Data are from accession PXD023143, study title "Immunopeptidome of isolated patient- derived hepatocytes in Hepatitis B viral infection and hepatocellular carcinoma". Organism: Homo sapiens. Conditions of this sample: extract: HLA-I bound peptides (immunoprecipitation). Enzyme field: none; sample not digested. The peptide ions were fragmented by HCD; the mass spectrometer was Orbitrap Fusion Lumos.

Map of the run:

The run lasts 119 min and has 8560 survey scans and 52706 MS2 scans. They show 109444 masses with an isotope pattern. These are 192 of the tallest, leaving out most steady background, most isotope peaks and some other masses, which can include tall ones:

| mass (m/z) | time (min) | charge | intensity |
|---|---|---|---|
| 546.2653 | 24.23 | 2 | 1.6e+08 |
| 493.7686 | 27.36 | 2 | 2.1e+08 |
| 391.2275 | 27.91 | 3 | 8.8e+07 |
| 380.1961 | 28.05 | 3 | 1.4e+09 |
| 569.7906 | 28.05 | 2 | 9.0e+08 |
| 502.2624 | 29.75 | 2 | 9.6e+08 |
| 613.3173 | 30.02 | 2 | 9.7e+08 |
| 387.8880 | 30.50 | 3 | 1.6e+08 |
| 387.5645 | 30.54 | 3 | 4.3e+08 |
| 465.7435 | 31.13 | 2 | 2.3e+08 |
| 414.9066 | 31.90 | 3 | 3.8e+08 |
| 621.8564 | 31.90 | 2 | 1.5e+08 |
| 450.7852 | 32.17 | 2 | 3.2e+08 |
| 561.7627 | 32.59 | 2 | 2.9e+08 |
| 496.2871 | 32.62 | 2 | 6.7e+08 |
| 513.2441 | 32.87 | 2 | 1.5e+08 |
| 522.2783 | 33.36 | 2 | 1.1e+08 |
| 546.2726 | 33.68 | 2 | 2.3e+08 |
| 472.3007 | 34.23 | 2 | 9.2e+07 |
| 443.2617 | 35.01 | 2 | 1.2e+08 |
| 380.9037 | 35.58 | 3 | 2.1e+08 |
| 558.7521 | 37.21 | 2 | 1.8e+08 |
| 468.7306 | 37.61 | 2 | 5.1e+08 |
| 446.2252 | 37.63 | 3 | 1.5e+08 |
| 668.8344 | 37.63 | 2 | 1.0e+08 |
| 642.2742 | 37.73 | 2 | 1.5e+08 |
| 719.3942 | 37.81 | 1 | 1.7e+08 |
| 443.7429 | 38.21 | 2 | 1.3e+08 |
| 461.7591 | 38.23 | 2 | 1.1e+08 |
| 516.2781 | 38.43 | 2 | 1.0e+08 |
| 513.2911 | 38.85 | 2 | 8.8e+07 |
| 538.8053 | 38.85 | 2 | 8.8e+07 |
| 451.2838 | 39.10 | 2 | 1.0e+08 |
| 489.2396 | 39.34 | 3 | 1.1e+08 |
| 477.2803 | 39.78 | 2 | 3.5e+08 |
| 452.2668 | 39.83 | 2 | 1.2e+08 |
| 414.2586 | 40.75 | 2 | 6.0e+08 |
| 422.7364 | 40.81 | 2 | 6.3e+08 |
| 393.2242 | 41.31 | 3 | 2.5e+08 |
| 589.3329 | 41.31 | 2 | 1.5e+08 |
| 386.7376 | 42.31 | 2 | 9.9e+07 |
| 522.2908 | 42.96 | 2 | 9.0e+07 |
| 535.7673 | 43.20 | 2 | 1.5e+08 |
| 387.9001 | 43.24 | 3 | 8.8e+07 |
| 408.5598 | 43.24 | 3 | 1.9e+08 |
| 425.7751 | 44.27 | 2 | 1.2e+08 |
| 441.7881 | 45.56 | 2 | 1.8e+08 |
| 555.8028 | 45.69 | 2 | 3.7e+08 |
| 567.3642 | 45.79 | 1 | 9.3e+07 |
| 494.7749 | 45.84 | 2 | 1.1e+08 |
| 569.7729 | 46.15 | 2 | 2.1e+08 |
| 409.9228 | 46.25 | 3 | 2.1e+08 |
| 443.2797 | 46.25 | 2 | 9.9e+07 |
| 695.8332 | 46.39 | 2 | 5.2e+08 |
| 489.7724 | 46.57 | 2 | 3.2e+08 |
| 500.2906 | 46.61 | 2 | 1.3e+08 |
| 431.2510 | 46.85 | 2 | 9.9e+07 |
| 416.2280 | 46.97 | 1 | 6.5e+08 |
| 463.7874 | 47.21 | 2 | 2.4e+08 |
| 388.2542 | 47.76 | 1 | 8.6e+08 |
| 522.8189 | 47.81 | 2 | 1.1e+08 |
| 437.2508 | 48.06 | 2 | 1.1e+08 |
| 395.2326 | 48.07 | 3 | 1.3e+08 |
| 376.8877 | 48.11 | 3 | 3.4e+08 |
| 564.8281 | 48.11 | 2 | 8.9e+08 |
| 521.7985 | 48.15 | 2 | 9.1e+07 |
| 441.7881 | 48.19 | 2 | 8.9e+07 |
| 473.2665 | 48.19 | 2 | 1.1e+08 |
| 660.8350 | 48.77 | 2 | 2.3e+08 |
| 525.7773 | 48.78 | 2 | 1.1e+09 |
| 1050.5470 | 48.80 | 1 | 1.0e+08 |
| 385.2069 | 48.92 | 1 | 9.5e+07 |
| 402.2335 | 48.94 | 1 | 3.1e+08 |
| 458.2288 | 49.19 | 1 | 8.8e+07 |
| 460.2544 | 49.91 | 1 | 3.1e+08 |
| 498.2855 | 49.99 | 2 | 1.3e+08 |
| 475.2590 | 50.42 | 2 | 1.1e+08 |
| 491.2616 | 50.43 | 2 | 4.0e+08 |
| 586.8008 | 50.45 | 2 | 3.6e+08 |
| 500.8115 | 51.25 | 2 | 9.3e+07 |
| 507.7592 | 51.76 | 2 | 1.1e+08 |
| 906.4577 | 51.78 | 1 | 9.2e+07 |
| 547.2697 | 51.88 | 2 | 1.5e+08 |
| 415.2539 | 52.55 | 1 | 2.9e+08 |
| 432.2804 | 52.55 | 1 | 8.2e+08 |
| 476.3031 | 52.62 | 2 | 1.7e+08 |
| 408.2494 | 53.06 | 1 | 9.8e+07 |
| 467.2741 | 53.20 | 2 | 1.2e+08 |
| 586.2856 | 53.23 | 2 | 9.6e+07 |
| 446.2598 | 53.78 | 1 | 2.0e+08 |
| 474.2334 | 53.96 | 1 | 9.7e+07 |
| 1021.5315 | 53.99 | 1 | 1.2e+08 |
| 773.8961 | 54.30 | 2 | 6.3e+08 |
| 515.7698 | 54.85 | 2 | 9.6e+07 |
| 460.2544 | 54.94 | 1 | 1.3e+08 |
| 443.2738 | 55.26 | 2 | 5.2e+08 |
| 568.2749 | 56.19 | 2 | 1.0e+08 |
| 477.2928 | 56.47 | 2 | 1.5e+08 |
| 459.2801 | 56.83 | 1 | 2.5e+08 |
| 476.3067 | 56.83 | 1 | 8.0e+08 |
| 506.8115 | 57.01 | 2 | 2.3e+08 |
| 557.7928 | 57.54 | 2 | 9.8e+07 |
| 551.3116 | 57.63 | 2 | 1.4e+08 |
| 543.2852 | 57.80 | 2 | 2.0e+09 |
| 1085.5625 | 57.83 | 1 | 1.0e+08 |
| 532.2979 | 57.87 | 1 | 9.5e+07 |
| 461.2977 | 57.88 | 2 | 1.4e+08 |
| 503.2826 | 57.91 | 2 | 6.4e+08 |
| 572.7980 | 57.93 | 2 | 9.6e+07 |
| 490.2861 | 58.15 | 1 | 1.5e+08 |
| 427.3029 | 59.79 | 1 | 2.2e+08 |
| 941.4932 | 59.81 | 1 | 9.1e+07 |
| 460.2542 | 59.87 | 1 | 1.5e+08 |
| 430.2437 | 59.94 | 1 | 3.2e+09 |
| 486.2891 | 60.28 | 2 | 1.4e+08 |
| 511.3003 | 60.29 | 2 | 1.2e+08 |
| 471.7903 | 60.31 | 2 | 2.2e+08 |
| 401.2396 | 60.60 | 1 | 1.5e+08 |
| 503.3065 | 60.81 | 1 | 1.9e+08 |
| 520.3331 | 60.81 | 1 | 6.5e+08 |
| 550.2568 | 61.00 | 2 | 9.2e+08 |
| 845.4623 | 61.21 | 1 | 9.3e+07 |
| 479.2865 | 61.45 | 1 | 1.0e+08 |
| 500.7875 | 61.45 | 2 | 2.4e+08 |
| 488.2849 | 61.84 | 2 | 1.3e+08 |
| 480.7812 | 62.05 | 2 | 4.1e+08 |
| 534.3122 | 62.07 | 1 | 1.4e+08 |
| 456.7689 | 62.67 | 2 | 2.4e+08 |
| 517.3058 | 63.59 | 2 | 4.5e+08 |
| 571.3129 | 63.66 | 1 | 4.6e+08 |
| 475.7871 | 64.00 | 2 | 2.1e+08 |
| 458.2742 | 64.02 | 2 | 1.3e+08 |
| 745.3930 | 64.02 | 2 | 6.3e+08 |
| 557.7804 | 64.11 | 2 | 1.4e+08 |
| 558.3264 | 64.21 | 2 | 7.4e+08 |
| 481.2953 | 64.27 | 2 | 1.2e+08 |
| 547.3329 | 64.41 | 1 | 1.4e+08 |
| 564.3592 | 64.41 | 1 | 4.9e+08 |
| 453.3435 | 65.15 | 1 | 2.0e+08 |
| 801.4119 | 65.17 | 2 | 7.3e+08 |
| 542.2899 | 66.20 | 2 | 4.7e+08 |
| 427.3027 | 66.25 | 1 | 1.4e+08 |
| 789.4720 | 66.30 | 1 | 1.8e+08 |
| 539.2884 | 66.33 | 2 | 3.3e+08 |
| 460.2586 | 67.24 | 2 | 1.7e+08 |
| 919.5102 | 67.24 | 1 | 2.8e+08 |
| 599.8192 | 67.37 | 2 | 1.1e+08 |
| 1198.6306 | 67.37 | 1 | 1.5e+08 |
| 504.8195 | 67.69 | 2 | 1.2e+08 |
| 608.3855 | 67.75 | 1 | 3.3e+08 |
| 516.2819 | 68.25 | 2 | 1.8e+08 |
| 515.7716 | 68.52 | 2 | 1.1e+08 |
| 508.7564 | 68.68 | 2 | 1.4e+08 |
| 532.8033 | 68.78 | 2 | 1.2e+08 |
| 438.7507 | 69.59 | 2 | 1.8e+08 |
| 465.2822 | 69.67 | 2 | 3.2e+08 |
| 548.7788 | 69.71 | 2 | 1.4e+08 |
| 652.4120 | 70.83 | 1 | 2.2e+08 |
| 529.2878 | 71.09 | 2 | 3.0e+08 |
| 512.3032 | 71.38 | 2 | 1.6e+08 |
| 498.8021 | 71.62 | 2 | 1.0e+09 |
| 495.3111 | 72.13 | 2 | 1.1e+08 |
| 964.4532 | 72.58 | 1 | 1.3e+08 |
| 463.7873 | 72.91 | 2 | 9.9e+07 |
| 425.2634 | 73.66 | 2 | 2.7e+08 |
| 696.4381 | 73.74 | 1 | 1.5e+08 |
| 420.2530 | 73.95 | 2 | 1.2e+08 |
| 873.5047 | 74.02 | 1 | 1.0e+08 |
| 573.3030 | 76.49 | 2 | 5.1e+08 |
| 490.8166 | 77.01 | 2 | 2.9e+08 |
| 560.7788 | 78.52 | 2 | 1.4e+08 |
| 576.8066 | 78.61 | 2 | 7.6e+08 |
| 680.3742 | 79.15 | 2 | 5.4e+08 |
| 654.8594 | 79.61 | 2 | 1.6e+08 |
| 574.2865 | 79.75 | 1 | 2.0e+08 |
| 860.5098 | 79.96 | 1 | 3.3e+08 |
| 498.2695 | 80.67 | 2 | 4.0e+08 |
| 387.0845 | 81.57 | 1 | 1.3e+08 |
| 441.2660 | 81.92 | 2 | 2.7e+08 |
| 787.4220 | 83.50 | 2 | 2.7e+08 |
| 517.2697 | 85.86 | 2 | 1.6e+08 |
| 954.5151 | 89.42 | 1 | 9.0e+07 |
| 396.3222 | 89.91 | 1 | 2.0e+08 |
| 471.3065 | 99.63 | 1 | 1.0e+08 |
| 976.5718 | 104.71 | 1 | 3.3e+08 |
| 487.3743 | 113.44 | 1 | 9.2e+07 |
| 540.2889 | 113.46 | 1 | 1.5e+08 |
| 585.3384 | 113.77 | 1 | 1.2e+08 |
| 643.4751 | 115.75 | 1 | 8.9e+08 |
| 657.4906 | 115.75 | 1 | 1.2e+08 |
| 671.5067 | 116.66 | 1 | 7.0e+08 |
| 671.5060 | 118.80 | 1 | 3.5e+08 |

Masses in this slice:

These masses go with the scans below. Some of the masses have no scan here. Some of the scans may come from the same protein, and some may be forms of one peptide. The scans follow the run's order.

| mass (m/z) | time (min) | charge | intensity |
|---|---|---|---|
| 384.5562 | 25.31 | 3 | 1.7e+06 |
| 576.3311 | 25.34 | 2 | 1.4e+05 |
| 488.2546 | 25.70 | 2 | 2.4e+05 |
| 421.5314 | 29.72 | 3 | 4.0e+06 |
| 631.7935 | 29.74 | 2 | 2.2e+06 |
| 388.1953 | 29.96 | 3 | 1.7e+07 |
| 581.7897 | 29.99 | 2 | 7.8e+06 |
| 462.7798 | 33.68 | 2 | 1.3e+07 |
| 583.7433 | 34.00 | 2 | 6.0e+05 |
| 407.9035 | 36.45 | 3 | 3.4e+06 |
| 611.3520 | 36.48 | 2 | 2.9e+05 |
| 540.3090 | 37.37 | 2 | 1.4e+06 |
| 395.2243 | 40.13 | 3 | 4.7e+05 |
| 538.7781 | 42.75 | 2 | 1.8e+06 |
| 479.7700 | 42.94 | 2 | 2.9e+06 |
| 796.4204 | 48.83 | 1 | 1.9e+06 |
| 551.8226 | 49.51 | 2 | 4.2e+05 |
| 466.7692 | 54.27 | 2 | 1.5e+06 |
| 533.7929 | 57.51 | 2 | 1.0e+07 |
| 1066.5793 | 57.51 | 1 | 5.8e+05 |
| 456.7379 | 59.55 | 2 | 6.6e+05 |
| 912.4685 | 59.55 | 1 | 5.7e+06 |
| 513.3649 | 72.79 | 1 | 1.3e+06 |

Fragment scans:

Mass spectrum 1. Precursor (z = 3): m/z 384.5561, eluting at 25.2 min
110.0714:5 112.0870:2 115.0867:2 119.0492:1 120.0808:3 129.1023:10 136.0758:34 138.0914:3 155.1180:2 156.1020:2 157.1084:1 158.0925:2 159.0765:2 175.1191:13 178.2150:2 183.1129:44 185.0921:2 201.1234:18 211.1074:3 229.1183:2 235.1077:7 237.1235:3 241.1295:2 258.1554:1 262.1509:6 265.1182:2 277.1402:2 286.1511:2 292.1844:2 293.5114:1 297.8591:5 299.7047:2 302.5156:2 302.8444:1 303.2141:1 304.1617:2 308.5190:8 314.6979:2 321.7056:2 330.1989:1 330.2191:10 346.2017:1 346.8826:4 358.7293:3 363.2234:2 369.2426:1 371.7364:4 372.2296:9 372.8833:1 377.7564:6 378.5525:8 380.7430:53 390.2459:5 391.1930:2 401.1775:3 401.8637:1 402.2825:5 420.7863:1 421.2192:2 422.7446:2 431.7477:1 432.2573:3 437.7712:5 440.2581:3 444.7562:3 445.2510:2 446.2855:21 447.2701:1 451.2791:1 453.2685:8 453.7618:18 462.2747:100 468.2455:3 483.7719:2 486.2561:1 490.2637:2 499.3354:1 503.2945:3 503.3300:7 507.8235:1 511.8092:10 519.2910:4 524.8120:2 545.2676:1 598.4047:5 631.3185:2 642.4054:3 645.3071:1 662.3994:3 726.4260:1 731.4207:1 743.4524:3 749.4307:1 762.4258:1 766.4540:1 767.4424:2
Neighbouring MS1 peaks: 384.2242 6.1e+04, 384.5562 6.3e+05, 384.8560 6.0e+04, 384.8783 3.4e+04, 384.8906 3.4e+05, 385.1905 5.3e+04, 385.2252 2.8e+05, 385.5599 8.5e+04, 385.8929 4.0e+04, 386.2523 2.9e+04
Ion assignments: y1 +R (175.1191) | y2 +S (262.1509) | y3 +K (390.2459) | y4 +L (503.3300) | y5(2+) +R (330.2191) | y6(2+) +T (380.7430) | y7(2+) +Y (462.2747) | y7(3+) (308.5190) | y8(2+) +V (511.8092) | b2 +EV (229.1183) | y1-H2O (157.1084) | y1-NH3 (158.0925) | y5-NH3 (642.4054) | y5-NH3(2+) (321.7056) | y6-NH3 (743.4524) | y6-H2O(2+) (371.7364) | y7-H2O(2+) (453.2685) | y7-NH3(2+) (453.7618) | y8-NH3(2+) (503.2945) | b2-H2O (211.1074) | b5-H2O (631.3185) | a2 (201.1234) | parent-H2O(3+) (378.5525) | int YT-CO (237.1235) | int TR (258.1554) | int YT (265.1182) | int YTR (421.2192) | int TRLK (499.3354) | imm. R-NH3 (112.0870) | imm. Y (136.0758)
Suggested sequence: EVYTRLKSR
P(correct): 99%
Next best: none found
Protein: Hepatoma-derived growth factor-related protein 2 (HDGFL2, Q7Z4V5)

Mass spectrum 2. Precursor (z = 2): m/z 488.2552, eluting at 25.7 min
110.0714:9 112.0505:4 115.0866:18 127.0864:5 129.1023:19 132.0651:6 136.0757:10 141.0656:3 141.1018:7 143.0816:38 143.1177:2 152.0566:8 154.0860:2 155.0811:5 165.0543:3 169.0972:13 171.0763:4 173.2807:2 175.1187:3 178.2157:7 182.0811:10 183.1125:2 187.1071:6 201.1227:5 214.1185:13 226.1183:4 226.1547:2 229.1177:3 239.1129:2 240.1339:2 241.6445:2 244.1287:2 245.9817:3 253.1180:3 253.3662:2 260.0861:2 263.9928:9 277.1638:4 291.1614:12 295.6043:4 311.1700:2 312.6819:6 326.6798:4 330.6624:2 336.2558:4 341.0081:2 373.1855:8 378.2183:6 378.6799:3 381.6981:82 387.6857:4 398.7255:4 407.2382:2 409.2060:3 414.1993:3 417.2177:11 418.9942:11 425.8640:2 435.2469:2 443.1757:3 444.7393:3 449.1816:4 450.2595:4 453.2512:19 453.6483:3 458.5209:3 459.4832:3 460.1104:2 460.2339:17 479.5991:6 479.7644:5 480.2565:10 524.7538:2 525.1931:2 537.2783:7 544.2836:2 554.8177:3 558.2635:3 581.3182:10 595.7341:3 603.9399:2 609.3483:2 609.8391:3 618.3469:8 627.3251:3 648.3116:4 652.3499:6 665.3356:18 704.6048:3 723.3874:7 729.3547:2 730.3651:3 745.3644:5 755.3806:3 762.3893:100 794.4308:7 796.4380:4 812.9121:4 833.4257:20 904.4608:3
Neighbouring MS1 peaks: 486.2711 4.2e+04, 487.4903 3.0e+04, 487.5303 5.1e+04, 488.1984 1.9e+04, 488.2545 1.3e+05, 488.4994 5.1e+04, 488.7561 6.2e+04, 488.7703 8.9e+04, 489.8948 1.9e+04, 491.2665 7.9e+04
Ion assignments: y1 +Y (182.0811) | y2 +A (253.1180) | y4 +RQ (537.2783) | y5 +Q (665.3356) | y6 +P (762.3893) | y6(2+) (381.6981) | y7 +A (833.4257) | y7(2+) (417.2177) | y8 +A (904.4608) | b2 +AA (143.0816) | b3 +A (214.1185) | b4 +P (311.1700) | b7 +QRQ (723.3874) | b8 +A (794.4308) | y5-NH3 (648.3116) | y6-NH3 (745.3644) | y6-NH3(2+) (373.1855) | a2 (115.0866) | int AP-CO (141.1018) | int AP (169.0972) | int PQ (226.1183) | int AAP (240.1339) | int PQRQA (581.3182) | imm. Y (136.0757)
Suggested sequence: AAAPQRQAY
P(correct): 99%
Next best: none found
Protein: Esterase OVCA2 (OVCA2, Q8WZ82)

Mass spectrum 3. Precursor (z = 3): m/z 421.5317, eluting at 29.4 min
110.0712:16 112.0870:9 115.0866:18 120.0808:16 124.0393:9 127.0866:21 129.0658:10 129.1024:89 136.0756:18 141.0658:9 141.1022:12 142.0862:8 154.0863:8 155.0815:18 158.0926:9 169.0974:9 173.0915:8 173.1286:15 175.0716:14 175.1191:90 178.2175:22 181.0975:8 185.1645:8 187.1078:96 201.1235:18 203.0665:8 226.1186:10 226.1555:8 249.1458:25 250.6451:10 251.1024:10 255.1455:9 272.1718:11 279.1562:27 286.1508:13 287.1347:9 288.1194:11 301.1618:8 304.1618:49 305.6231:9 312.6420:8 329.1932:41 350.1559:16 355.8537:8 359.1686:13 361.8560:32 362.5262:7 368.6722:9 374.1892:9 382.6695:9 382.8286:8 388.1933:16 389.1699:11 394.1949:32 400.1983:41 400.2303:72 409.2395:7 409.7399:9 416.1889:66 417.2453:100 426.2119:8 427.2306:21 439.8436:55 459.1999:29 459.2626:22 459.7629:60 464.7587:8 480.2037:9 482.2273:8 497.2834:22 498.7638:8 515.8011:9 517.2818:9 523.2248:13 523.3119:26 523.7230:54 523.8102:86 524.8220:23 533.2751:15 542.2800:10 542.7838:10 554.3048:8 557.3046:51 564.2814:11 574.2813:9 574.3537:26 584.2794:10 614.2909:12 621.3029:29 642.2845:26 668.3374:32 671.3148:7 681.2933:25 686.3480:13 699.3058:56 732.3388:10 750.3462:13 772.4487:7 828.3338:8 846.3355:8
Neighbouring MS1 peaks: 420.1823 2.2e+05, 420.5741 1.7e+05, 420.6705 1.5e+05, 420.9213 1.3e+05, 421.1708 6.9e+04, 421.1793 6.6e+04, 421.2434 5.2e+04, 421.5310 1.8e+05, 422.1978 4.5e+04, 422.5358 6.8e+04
Ion assignments: y1 +R (175.1191) | y2 +E (304.1618) | y3 +L (417.2453) | y4 +M[+15.9949] (564.2814) | y5 +G (621.3029) | y6 +E (750.3462) | y10(2+) (574.2813) | b2 +DS (203.0665) | b3 +R (359.1686) | b4 +G (416.1889) | b6 +PE (642.2845) | b7 +G (699.3058) | b7(2+) (350.1559) | b8 +M[+15.9949] (846.3355) | y1-NH3 (158.0926) | y2-H2O (286.1508) | y2-NH3 (287.1347) | y5-CH4SO (557.3046) | y6-CH4SO (686.3480) | y6-H2O (732.3388) | y10-CH4SO(2+) (542.2800) | b6-H2O(2+) (312.6420) | b7-H2O (681.2933) | b8-H2O (828.3338) | a2 (175.0716) | a4 (388.1933) | a6 (614.2909) | a7 (671.3148) | parent-CH4SO(3+) (400.1983) | int SRG (301.1618) | imm. R-NH3 (112.0870) | y10-CH4SO(2+) isotope (542.7838)
Suggested sequence: DSRGPEGM[+15.9949]LER
P(correct): 99%
Next best: none found
Protein: Intracellular hyaluronan-binding protein 4 (HABP4, Q5JVS0)

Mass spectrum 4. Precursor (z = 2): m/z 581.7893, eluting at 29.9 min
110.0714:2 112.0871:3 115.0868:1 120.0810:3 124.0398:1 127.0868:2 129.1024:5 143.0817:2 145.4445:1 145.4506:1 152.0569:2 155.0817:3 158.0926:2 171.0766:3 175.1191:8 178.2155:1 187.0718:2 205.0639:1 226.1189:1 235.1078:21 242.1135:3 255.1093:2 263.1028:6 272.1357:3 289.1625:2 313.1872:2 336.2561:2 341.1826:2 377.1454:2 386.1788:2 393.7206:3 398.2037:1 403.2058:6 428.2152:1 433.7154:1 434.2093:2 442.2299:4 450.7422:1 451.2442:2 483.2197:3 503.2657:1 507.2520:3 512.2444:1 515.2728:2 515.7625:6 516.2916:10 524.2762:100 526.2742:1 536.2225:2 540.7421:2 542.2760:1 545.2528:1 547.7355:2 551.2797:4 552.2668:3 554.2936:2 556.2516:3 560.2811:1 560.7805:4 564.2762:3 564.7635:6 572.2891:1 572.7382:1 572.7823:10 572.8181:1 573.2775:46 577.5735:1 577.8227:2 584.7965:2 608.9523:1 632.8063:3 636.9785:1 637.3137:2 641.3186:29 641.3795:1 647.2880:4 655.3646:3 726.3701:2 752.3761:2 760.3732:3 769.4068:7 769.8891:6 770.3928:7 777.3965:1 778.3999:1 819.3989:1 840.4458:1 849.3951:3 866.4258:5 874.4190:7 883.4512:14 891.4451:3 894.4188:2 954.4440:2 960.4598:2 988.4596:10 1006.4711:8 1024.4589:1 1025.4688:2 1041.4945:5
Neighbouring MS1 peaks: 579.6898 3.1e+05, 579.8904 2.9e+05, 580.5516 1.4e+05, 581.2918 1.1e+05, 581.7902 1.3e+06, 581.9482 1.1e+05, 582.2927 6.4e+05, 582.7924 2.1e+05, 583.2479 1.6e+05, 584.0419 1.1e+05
Ion assignments: y1 +R (175.1191) | y2 +N (289.1625) | y3 +N (403.2058) | y4 +L (516.2916) | y6(2+) +NR (393.7206) | y7(2+) +N (450.7422) | y8(2+) +F (524.2762) | b2 +DF (263.1028) | b3 +N (377.1454) | b5 +NR (647.2880) | b6 +L (760.3732) | b7 +N (874.4190) | b8 +N (988.4596) | y1-NH3 (158.0926) | y2-NH3 (272.1357) | y3-NH3 (386.1788) | y5-NH3 (655.3646) | y6-NH3 (769.4068) | y7-NH3 (883.4512) | y7-NH3(2+) (442.2299) | y8-NH3(2+) (515.7625) | a2 (235.1078) | a8 (960.4598) | parent-H2O(2+) (572.7823) | parent-NH3(2+) (573.2775) | imm. R-NH3 (112.0871) | imm. F (120.0810) | y7(2+) isotope (451.2442)
Suggested sequence: DFNNRLNNR
P(correct): 99%
Next best: none found
Protein: Mitochondrial disaggregase (CLPB, Q9H078)

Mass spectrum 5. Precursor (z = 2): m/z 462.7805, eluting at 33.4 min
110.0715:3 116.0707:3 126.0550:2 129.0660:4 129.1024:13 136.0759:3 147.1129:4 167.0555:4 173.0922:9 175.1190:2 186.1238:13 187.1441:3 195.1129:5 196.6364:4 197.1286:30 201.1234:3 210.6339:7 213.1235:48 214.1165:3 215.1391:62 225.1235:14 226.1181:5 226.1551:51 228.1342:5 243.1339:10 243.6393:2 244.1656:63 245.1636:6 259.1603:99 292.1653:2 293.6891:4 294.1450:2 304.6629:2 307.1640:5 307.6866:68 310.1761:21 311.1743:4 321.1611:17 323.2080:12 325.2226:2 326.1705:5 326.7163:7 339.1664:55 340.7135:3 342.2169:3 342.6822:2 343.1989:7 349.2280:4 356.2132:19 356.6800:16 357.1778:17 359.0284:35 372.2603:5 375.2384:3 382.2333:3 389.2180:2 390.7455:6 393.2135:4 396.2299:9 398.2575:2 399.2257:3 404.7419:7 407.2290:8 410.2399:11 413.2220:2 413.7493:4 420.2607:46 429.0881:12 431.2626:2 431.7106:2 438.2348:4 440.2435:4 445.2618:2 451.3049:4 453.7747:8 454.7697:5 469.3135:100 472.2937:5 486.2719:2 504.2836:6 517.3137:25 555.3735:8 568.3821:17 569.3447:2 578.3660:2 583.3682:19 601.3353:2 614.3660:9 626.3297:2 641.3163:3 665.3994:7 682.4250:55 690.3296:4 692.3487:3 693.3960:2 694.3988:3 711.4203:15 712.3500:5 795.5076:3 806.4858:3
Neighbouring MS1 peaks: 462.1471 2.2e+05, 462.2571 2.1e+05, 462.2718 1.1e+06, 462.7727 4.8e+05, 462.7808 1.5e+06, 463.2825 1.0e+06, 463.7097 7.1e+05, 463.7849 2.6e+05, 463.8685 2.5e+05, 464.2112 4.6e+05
Ion assignments: y1 +K (147.1129) | y2 +P (244.1656) | y3 +K (372.2603) | y4 +P (469.3135) | y5 +V (568.3821) | y6 +N (682.4250) | y7 +I (795.5076) | y7(2+) (398.2575) | b2 +EI (243.1339) | b3 +N (357.1778) | y1-H2O (129.1024) | y4-H2O (451.3049) | y6-NH3 (665.3994) | b2-H2O (225.1235) | b3-H2O (339.1664) | b4-H2O (438.2348) | a2 (215.1391) | parent-H2O(2+) (453.7747) | int NVP (311.1743) | int VPK (325.2226)
Suggested sequence: EINVPKPK
P(correct): 99%
Next best: none found
Protein: Macrophage receptor MARCO (MARCO, Q9UEW3)
Apparently also in the isolation window: KPPPPPPPP, charge 2, m/z 462.27; its peaks: y1 (116.0707) | y2 (213.1235) | b2 (226.1551) | y3 (310.1761) | b3 (323.2080) | y4 (407.2290) | b4 (420.2607) | y5 (504.2836) | b5 (517.3137) | y6 (601.3353) | b6 (614.3660) | b7 (711.4203)

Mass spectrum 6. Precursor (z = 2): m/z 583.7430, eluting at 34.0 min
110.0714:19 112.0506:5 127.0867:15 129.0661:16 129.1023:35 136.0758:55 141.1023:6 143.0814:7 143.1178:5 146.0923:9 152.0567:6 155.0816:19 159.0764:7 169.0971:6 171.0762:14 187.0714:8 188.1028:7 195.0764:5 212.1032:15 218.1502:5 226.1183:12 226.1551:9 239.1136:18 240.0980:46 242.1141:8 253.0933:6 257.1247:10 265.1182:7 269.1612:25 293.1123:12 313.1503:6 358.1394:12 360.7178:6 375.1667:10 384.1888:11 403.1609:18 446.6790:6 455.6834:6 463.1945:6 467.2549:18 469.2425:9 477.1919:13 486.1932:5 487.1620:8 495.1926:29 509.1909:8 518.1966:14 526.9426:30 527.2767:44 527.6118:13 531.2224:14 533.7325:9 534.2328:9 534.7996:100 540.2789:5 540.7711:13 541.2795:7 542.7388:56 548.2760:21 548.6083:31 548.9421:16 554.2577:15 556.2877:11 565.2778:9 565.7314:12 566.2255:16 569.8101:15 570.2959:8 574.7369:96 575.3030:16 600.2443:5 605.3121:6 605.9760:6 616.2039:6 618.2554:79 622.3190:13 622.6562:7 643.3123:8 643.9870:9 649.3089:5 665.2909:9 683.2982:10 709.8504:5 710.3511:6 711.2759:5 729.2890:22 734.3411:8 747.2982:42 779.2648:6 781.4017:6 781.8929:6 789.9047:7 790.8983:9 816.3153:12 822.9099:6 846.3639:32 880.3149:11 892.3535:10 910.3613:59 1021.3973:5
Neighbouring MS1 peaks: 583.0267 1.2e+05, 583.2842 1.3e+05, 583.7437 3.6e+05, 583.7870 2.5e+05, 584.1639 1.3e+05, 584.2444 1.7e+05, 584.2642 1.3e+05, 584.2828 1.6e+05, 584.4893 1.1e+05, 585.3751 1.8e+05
Ion assignments: y2 +HI (269.1612) | y3 +D (384.1888) | y4 +M[+15.9949] (531.2224) | y5 +S (618.2554) | y6 +E (747.2982) | y7 +Y (910.3613) | y7(2+) (455.6834) | b2 +QQ (257.1247) | b8(2+) (518.1966) | y5-CH4SO (554.2577) | y5-H2O (600.2443) | y6-CH4SO (683.2982) | y6-H2O (729.2890) | y7-CH4SO (846.3639) | y7-H2O (892.3535) | y7-H2O(2+) (446.6790) | y8-NH3 (1021.3973) | b2-H2O (239.1136) | b2-NH3 (240.0980) | b3-NH3 (403.1609) | b7-H2O (880.3149) | b8-H2O(2+) (509.1909) | parent-H2O(2+) (574.7369) | int SM[+15.9949]DH (487.1620) | imm. H (110.0714) | imm. Y (136.0758)
Suggested sequence: QQYESM[+15.9949]DHI
P(correct): 99%
Next best: none found
Protein: eEF1A lysine and N-terminal methyltransferase (METTL13, Q8N6R0)

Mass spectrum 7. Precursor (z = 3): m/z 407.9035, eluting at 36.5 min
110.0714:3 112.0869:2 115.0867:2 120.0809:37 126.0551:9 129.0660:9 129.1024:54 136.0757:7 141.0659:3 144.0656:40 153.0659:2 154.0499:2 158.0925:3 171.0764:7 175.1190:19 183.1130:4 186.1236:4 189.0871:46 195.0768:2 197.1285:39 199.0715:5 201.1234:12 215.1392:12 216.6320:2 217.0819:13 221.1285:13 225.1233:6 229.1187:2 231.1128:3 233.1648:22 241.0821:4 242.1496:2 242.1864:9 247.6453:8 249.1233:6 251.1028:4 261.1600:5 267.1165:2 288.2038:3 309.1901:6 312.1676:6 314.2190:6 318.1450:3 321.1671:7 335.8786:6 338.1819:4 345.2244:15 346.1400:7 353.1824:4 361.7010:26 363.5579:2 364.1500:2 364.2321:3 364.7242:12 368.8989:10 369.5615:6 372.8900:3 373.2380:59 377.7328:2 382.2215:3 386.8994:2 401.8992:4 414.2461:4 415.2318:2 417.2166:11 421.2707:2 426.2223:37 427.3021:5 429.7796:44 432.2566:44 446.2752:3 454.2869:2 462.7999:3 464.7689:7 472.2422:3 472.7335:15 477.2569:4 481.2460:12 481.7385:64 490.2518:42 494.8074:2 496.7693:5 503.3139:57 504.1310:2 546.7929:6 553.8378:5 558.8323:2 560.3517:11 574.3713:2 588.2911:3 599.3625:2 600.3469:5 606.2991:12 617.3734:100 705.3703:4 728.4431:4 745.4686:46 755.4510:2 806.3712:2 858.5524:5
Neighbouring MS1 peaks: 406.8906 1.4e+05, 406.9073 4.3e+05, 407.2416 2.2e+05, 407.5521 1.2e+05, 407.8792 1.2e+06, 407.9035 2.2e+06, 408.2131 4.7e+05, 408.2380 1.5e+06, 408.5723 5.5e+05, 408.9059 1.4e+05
Ion assignments: y1 +R (175.1190) | y2 +L (288.2038) | y3 +G (345.2244) | y4 +S (432.2566) | y4(2+) (216.6320) | y5 +K (560.3517) | y6 +G (617.3734) | y6(2+) (309.1901) | y7 +K (745.4686) | y7(2+) (373.2380) | y8 +L (858.5524) | y8(2+) (429.7796) | y9(2+) +F (503.3139) | y9(3+) (335.8786) | y10(2+) +T (553.8378) | y10(3+) (369.5615) | b2 +DT (217.0819) | b3 +F (364.1500) | y1-NH3 (158.0925) | y4-H2O (414.2461) | y4-NH3 (415.2318) | y6-H2O (599.3625) | y6-NH3 (600.3469) | y7-NH3 (728.4431) | y7-H2O(2+) (364.2321) | y7-NH3(2+) (364.7242) | y8-NH3(2+) (421.2707) | b2-H2O (199.0715) | b3-H2O (346.1400) | a2 (189.0871) | parent-H2O(3+) (401.8992) | int KG (186.1236) | int TF-CO (221.1285) | int TF-H2O (231.1128) | int FL-CO (233.1648) | int LK (242.1864) | int TF (249.1233) | int FL (261.1600) | int KGK (314.2190) | int LKGK (427.3021) | int FLKG (446.2752) | imm. R-NH3 (112.0869) | imm. F (120.0809)
Suggested sequence: DTFLKGKSGLR
P(correct): 99%
Next best: none found
Protein: Thiopurine S-methyltransferase (TPMT, P51580)

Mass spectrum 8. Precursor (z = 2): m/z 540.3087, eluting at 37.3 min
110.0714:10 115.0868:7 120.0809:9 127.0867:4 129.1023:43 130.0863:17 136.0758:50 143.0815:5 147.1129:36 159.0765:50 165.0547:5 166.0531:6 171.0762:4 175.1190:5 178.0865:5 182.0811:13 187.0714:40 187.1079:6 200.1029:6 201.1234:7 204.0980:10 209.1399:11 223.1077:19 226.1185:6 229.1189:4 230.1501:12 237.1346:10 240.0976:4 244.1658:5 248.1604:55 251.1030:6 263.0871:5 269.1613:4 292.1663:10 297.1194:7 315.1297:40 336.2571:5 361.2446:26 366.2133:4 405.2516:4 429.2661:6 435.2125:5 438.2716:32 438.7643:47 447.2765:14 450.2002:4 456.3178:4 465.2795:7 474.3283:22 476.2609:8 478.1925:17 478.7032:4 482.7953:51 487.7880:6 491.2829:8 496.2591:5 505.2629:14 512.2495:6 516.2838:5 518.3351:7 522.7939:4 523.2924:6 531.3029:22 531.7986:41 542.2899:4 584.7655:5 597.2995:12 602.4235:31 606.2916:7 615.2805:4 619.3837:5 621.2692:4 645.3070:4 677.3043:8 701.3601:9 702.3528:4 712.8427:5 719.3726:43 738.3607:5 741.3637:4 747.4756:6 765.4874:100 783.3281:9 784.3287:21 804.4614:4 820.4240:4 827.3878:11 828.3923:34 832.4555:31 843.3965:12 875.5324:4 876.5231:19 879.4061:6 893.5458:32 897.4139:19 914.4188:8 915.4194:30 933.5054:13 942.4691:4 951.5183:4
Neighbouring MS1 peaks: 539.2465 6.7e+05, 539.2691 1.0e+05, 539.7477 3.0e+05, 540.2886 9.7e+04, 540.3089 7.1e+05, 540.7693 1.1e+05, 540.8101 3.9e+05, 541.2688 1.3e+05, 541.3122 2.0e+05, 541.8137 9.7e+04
Ion assignments: y1 +K (147.1129) | y2 +T (248.1604) | y3 +I (361.2446) | y4 +I (474.3283) | y5 +K (602.4235) | y6 +Y (765.4874) | y7 +Q (893.5458) | y7(2+) (447.2765) | y8(2+) +A (482.7953) | b2 +DA (187.0714) | b3 +Q (315.1297) | b4 +Y (478.1925) | b5 +K (606.2916) | b6 +I (719.3726) | b7 +I (832.4555) | b8 +T (933.5054) | y1-H2O (129.1023) | y1-NH3 (130.0863) | y2-H2O (230.1501) | y4-H2O (456.3178) | y6-H2O (747.4756) | y7-H2O (875.5324) | y7-NH3 (876.5231) | y7-H2O(2+) (438.2716) | y7-NH3(2+) (438.7643) | b3-H2O (297.1194) | b6-H2O (701.3601) | b6-NH3 (702.3528) | a2 (159.0765) | a4 (450.2002) | a7 (804.4614) | parent-H2O(2+) (531.3029) | parent-NH3(2+) (531.7986) | int AQ (200.1029) | int YK (292.1663) | int YKI (405.2516) | int YKII (518.3351) | imm. Y (136.0758)
Suggested sequence: DAQYKIITK
P(correct): 99%
Next best: none found
Protein: Nesprin-1 (SYNE1, Q8NF91)

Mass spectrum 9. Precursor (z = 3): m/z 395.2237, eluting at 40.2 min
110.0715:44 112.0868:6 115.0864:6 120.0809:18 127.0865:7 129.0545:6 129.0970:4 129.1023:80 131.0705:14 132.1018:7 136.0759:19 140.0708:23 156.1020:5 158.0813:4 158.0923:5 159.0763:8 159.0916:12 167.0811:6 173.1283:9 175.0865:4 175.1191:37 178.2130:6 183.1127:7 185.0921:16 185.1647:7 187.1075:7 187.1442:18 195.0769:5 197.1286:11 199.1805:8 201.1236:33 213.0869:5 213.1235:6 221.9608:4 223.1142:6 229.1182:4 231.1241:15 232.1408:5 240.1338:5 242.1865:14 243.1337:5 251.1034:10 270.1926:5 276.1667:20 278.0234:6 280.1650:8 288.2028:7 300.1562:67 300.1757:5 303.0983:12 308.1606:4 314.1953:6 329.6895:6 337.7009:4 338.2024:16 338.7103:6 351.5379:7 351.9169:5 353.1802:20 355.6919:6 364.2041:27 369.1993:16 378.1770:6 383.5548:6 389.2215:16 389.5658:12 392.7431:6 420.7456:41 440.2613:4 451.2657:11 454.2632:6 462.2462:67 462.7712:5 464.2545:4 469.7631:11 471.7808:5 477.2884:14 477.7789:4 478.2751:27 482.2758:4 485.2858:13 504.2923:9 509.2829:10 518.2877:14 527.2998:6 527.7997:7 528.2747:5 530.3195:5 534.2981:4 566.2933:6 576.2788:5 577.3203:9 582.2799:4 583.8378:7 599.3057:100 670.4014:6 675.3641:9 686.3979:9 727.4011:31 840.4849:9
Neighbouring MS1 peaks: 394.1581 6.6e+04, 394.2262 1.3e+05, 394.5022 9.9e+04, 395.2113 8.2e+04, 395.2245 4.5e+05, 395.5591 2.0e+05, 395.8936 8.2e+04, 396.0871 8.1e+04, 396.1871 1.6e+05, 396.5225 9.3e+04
Ion assignments: y1 +R (175.1191) | y2 +T (276.1667) | y3 +W (462.2462) | y4 +H (599.3057) | y4(2+) (300.1562) | y5 +K (727.4011) | y5(2+) (364.2041) | y6 +L (840.4849) | y6(2+) (420.7456) | y7(2+) +I (477.2884) | y1-NH3 (158.0923) | y3-NH3(2+) (223.1142) | y4-NH3 (582.2799) | y5-NH3(2+) (355.6919) | b2-H2O (213.0869) | parent-H2O(3+) (389.2215) | imm. H (110.0715) | imm. R-NH3 (112.0868) | imm. W (159.0916)
Suggested sequence: ETILKHWTR
P(correct): 99%
Next best: none found
Protein: Nesprin-1 (SYNE1, Q8NF91)

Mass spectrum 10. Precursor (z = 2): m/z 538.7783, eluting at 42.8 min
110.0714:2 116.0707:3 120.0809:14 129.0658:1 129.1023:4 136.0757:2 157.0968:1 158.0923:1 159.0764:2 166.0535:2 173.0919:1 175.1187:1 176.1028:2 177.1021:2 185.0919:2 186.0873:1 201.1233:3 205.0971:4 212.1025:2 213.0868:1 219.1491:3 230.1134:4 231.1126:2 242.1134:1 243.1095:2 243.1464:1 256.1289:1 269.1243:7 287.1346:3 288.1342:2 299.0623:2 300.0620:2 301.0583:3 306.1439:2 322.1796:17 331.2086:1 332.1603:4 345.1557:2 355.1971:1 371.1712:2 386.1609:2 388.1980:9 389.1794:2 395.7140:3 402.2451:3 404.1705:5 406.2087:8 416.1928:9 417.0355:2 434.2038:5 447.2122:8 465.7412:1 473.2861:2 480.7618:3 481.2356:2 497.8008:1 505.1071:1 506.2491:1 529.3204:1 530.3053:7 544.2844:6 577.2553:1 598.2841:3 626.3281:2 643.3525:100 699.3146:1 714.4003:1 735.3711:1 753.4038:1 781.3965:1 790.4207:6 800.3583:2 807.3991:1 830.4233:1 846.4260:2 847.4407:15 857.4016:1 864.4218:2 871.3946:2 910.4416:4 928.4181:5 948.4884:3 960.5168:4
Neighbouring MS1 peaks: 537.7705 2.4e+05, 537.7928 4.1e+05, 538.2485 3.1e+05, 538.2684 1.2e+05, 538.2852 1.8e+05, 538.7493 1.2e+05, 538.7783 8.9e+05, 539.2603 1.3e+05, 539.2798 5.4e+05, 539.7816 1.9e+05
Ion assignments: y3 +GRV (331.2086) | y4 +A (402.2451) | y7 +PGS (643.3525) | y7(2+) (322.1796) | y8 +F (790.4207) | y8(2+) (395.7140) | y9 +G (847.4407) | y10 +T (948.4884) | b2 +GA (129.0658) | b3 +T (230.1134) | b4 +G (287.1346) | b5 +F (434.2038) | y7-NH3 (626.3281) | y10-H2O(2+) (465.7412) | b3-H2O (212.1025) | b4-H2O (269.1243) | b5-H2O (416.1928) | a5 (406.2087) | int TG (159.0764) | int AT (173.0919) | int GF-CO (177.1021) | int GF (205.0971) | int PGS (242.1134) | int TGF-H2O (288.1342) | int TGF (306.1439) | int FPGS (389.1794) | imm. F (120.0809)
Suggested sequence: GATGFPGSAGRV
P(correct): 99%
Next best: none found
Protein: Collagen alpha-2(V) chain (COL5A2, P05997)

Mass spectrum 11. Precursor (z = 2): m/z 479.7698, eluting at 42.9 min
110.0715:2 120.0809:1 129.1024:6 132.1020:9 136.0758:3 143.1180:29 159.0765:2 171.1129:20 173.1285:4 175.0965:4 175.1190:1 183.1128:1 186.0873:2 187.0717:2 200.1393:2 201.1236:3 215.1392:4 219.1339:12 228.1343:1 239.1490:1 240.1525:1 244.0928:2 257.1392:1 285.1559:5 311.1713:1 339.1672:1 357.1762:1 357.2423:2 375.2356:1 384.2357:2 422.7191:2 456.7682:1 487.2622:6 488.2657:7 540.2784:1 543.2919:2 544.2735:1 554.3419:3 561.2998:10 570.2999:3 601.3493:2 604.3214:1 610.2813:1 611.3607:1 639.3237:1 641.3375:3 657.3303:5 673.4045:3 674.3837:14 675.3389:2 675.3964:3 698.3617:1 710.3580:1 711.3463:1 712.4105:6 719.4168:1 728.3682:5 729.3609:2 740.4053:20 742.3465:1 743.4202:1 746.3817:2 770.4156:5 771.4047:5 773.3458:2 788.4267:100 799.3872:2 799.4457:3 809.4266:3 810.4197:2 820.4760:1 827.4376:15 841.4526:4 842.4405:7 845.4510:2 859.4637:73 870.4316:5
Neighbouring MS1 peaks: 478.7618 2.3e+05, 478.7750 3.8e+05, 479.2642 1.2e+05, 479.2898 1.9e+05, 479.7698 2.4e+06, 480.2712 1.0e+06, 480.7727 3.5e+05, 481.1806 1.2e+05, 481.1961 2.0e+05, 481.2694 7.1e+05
Ion assignments: y1 +L (132.1020) | y2 +S (219.1339) | y5 +RGE (561.2998) | y6 +L (674.3837) | y7 +N (788.4267) | y8 +A (859.4637) | b2 +VA (171.1129) | b3 +N (285.1559) | b5 +LR (554.3419) | b6 +G (611.3607) | b7 +E (740.4053) | b8 +S (827.4376) | y2-H2O (201.1236) | y5-H2O (543.2919) | y5-NH3 (544.2735) | y7-H2O (770.4156) | y7-NH3 (771.4047) | y8-H2O (841.4526) | y8-NH3 (842.4405) | b8-H2O (809.4266) | a2 (143.1180) | a7 (712.4105) | a8 (799.4457) | int GE-CO (159.0765) | int AN (186.0873) | int GE (187.0717) | int NL-CO (200.1393) | int NL (228.1343) | int NLR (384.2357)
Suggested sequence: VANLRGESL
P(correct): 99%
Next best: none found
Protein: Arrestin domain-containing protein 3 (ARRDC3, Q96B67)

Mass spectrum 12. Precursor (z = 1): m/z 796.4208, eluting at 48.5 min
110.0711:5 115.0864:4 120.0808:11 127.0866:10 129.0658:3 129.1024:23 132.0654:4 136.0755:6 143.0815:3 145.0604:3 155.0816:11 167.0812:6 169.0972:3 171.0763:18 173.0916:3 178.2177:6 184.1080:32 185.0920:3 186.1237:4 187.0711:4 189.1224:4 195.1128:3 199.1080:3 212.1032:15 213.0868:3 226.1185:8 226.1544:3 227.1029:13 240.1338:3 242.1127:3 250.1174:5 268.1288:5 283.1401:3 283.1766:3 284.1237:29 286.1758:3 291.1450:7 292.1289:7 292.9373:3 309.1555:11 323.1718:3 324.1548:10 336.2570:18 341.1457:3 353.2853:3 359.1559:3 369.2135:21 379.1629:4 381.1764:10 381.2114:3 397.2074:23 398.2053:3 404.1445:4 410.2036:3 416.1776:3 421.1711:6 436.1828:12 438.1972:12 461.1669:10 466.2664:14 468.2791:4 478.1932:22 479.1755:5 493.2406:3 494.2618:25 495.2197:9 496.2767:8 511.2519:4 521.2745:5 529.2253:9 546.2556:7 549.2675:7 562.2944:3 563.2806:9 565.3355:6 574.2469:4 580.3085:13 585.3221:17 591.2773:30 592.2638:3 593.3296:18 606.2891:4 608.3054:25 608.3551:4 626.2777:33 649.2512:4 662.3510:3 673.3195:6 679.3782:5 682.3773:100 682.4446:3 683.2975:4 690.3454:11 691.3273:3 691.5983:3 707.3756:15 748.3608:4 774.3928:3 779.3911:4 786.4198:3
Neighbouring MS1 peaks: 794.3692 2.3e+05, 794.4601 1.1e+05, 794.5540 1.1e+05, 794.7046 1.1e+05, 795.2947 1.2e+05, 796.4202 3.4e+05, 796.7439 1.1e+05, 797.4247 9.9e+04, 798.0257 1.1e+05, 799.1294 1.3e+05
Ion assignments: y2 +VA (189.1224) | y6 (585.3221) | y7 +P (682.3773) | b2 +NP (212.1032) | b3 +P (309.1555) | b4 +E (438.1972) | b5 +G (495.2197) | b6 +I (608.3054) | b7 +V (707.3756) | b4-NH3 (421.1711) | b5-NH3 (478.1932) | b6-NH3 (591.2773) | b7-NH3 (690.3454) | a2 (184.1080) | a4 (410.2036) | a6 (580.3085) | a7 (679.3782) | parent-NH3 (779.3911) | int PEG (284.1237) | int PPE (324.1548) | int PPEG (381.1764) | int PEGI (397.2074) | int PPEGI (494.2618) | int PEGIV (496.2767) | int PPEGIV (593.3296)
Suggested sequence: NPPEGIVA
P(correct): 99%
Next best: none found
Protein: Ubiquitin-conjugating enzyme E2 G2 (UBE2G2, P60604)

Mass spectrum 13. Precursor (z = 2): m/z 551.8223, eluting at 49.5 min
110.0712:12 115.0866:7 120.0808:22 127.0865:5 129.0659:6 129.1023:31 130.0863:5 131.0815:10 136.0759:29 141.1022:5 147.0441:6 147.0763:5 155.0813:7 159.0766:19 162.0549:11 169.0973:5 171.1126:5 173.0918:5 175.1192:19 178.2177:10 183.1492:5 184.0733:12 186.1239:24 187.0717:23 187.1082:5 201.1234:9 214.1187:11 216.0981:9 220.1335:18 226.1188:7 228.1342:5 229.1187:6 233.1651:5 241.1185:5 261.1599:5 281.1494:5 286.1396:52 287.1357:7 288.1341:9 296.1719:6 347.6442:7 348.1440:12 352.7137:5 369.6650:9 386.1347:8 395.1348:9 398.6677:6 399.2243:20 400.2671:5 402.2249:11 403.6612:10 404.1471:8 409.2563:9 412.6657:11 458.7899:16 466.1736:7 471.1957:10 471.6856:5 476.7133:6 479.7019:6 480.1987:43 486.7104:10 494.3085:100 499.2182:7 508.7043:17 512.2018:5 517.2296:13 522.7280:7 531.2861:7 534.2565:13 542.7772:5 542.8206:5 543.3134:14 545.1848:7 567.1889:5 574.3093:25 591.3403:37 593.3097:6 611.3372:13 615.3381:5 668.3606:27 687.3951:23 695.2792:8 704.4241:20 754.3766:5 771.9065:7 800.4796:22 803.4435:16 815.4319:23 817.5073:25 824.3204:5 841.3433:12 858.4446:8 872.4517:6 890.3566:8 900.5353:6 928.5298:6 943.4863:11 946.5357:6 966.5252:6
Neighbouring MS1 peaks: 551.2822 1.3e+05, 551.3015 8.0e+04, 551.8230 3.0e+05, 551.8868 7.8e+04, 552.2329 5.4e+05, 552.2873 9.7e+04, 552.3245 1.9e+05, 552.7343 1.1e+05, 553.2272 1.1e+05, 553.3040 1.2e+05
Ion assignments: y1 +R (175.1192) | y4 +PRY (591.3403) | y4(2+) (296.1719) | y5 +I (704.4241) | y5(2+) (352.7137) | y6 +I (817.5073) | y6(2+) (409.2563) | y7(2+) +V (458.7899) | y8(2+) +A (494.3085) | b2 +DA (187.0717) | b3 +V (286.1396) | b4 +I (399.2243) | b8 (928.5298) | y4-NH3 (574.3093) | y5-NH3 (687.3951) | y6-NH3 (800.4796) | a2 (159.0766) | a8 (900.5353) | parent-H2O(2+) (542.8206) | parent-NH3(2+) (543.3134) | imm. Y (136.0759)
Suggested sequence: DAVIIPRYR
P(correct): 99%
Next best: none found
Protein: Endoribonuclease Dicer (DICER1, Q9UPY3)

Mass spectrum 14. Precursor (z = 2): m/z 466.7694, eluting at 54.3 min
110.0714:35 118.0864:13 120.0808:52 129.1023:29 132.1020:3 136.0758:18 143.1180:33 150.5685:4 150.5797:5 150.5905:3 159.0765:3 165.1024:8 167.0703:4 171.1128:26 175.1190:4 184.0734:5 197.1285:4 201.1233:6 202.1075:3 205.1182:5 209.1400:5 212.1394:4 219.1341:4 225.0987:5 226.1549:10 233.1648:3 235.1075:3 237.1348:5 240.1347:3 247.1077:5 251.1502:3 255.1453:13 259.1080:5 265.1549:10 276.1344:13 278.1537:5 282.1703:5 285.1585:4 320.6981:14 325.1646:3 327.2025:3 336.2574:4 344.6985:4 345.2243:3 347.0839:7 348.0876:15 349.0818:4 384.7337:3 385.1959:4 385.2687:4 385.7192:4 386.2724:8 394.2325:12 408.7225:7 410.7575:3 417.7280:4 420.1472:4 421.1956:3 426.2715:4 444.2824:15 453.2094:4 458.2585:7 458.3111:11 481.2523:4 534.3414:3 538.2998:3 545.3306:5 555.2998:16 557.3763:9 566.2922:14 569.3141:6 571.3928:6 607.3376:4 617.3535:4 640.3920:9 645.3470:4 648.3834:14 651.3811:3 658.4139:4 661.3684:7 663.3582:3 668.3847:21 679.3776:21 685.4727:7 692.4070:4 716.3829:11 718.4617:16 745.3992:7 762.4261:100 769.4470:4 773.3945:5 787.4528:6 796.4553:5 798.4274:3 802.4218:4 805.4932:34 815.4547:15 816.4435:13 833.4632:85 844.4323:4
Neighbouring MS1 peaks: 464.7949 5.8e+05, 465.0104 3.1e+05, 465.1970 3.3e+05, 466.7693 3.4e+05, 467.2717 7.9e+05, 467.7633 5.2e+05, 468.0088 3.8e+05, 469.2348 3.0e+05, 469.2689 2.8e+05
Ion assignments: y1 +V (118.0864) | y2 +F (265.1549) | y4 +RL (534.3414) | y5 +N (648.3834) | y6 +N (762.4261) | y7 +A (833.4632) | b2 +VA (171.1128) | b3 +N (285.1585) | b5 +NR (555.2998) | b5(2+) (278.1537) | b6 +L (668.3847) | b7 +F (815.4547) | y6-NH3 (745.3992) | y7-NH3 (816.4435) | y7-NH3(2+) (408.7225) | b7-NH3 (798.4274) | a2 (143.1180) | a6 (640.3920) | a7 (787.4528) | parent-NH3(2+) (458.2585) | int NNR (385.1959) | imm. F (120.0808)
Suggested sequence: VANNRLFV
P(correct): 99%
Next best: none found
Protein: Heterogeneous nuclear ribonucleoprotein Q (SYNCRIP, O60506) (or a close relative)

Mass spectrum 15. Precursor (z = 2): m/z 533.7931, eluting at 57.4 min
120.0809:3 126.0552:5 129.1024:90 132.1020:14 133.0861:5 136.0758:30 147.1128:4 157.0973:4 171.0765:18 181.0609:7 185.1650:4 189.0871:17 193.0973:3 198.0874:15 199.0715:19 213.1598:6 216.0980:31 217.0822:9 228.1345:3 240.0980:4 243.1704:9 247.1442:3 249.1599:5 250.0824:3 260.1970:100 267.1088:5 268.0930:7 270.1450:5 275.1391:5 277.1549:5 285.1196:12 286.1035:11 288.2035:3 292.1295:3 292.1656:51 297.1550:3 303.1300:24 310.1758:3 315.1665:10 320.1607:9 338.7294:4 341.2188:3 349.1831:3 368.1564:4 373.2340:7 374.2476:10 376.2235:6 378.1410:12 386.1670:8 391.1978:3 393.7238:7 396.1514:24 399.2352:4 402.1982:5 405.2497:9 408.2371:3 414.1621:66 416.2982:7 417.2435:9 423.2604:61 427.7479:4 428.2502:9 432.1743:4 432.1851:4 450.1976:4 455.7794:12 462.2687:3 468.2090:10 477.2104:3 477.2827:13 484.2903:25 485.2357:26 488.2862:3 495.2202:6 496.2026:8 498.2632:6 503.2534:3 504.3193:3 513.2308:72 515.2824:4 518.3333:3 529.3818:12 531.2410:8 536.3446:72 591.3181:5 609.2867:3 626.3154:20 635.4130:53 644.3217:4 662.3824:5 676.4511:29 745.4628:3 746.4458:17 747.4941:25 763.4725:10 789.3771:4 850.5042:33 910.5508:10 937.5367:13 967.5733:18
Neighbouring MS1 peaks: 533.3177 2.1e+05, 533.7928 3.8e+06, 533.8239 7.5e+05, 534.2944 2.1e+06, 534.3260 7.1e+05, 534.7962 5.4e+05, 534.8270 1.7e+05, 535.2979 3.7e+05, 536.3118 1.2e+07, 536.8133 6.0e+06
Ion assignments: y1 +L (132.1020) | y2 +K (260.1970) | y3 +Y (423.2604) | y4 +L (536.3446) | y5 +V (635.4130) | y6 +Q (763.4725) | y7 +S (850.5042) | y8 +S (937.5367) | b2 +ES (217.0822) | b4 +SQ (432.1743) | b5 +V (531.2410) | b6 +L (644.3217) | y2-NH3 (243.1704) | y3-H2O (405.2497) | y4-H2O (518.3333) | y6-NH3 (746.4458) | y7-NH3(2+) (417.2435) | b2-H2O (199.0715) | b3-H2O (286.1035) | b4-H2O (414.1621) | b5-H2O (513.2308) | b6-H2O (626.3154) | b7-H2O (789.3771) | a2 (189.0871) | int VL-CO (185.1650) | int SQ-H2O (198.0874) | int VL (213.1598) | int SQ (216.0980) | int QV (228.1345) | int LY-CO (249.1599) | int LY (277.1549) | int SSQ-H2O (285.1196) | int YK (292.1656) | int SQV-H2O (297.1550) | int SSQ (303.1300) | int SQV (315.1665) | int QVL (341.2188) | int VLY (376.2235) | int SSQV (402.1982) | int SQVL (428.2502) | int VLYK (504.3193) | imm. Y (136.0758)
Suggested sequence: ESSQVLYKL
P(correct): 99%
Next best: none found
Protein: tRNA (32-2'-O)-methyltransferase regulator THADA (THADA, Q6YHU6)

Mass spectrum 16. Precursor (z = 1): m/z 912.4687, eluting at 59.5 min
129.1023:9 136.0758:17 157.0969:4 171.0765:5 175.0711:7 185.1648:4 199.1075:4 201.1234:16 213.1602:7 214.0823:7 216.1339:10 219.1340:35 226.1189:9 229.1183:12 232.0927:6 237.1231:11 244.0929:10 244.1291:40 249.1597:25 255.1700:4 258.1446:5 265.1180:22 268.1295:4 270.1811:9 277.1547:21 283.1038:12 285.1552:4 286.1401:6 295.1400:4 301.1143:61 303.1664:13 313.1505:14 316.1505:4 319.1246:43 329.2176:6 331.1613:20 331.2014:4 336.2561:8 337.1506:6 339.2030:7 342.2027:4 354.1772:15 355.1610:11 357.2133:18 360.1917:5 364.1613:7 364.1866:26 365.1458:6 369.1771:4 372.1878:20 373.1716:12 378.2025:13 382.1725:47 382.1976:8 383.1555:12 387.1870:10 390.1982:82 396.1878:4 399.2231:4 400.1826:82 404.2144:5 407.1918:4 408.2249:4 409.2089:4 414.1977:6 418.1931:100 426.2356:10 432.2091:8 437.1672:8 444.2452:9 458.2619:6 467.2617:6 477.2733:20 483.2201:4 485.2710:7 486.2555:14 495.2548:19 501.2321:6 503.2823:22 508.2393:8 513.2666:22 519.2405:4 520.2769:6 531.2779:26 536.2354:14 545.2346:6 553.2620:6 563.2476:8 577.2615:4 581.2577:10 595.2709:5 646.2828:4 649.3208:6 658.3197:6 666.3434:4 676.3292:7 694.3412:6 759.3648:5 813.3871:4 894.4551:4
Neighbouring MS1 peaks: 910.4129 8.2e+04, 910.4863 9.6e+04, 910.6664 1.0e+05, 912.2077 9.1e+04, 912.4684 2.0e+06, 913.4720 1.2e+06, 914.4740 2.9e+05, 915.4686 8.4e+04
Ion assignments: y2 +TV (219.1340) | y3 +Y (382.1976) | b2 +SS (175.0711) | b4 +SG (319.1246) | b5 +V (418.1931) | b6 +I (531.2779) | b7 +Y (694.3412) | y2-H2O (201.1234) | y3-H2O (364.1866) | y4-H2O (477.2733) | b4-H2O (301.1143) | b5-H2O (400.1826) | b6-H2O (513.2666) | b7-H2O (676.3292) | a5 (390.1982) | a6 (503.2823) | a7 (666.3434) | parent-H2O (894.4551) | int SSG-H2O (214.0823) | int SGV-H2O (226.1189) | int SSG (232.0927) | int SGV (244.1291) | int GVI (270.1811) | int SSGV (331.1613) | int SGVI (357.2133) | int IYT-H2O (360.1917) | int IYT (378.2025) | imm. Y (136.0758)
Suggested sequence: SSSGVIYTV
P(correct): 99%
Next best: none found
Protein: Nesprin-1 (SYNE1, Q8NF91)

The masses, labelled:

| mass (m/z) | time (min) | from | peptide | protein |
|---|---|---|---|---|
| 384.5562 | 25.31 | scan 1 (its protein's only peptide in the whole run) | EVYTRLKSR | HDGFL2 (rests on one peptide) |
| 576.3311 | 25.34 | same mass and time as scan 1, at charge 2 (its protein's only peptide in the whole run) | EVYTRLKSR | HDGFL2 (rests on one peptide) |
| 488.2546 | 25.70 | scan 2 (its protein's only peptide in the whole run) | AAAPQRQAY | OVCA2 (rests on one peptide) |
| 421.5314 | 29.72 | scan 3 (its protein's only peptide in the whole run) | DSRGPEGM[+15.9949]LER | HABP4 (rests on one peptide) |
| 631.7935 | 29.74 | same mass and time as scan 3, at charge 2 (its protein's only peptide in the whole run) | DSRGPEGM[+15.9949]LER | HABP4 (rests on one peptide) |
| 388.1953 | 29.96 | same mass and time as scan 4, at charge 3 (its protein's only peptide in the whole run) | DFNNRLNNR | CLPB (rests on one peptide) |
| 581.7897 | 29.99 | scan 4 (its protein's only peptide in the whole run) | DFNNRLNNR | CLPB (rests on one peptide) |
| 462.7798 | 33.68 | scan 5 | EINVPKPK | MARCO |
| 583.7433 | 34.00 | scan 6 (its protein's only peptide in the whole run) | QQYESM[+15.9949]DHI | METTL13 (rests on one peptide) |
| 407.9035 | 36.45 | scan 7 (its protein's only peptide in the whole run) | DTFLKGKSGLR | TPMT (rests on one peptide) |
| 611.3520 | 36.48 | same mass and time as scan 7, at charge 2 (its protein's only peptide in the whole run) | DTFLKGKSGLR | TPMT (rests on one peptide) |
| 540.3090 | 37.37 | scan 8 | DAQYKIITK | SYNE1 |
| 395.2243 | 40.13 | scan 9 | ETILKHWTR | SYNE1 |
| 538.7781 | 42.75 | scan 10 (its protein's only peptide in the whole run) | GATGFPGSAGRV | COL5A2 (rests on one peptide) |
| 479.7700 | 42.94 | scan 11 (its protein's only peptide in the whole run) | VANLRGESL | ARRDC3 (rests on one peptide) |
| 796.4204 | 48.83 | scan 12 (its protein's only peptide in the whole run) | NPPEGIVA | UBE2G2 (rests on one peptide) |
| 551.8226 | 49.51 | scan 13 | DAVIIPRYR | DICER1 |
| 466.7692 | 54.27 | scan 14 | VANNRLFV | SYNCRIP (or a close relative) |
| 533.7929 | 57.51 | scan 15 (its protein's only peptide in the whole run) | ESSQVLYKL | THADA (rests on one peptide) |
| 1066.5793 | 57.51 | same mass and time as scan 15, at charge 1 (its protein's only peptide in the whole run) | ESSQVLYKL | THADA (rests on one peptide) |
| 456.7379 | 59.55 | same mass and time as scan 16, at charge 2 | SSSGVIYTV | SYNE1 |
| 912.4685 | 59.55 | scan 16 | SSSGVIYTV | SYNE1 |
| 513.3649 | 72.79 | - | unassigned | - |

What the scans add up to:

- Scans 8, 9 and 16: 3 peptides of Nesprin-1 (SYNE1, Q8NF91). These scans cover residues 760-768, 6791-6799 and 8026-8034 of its 8797 residues.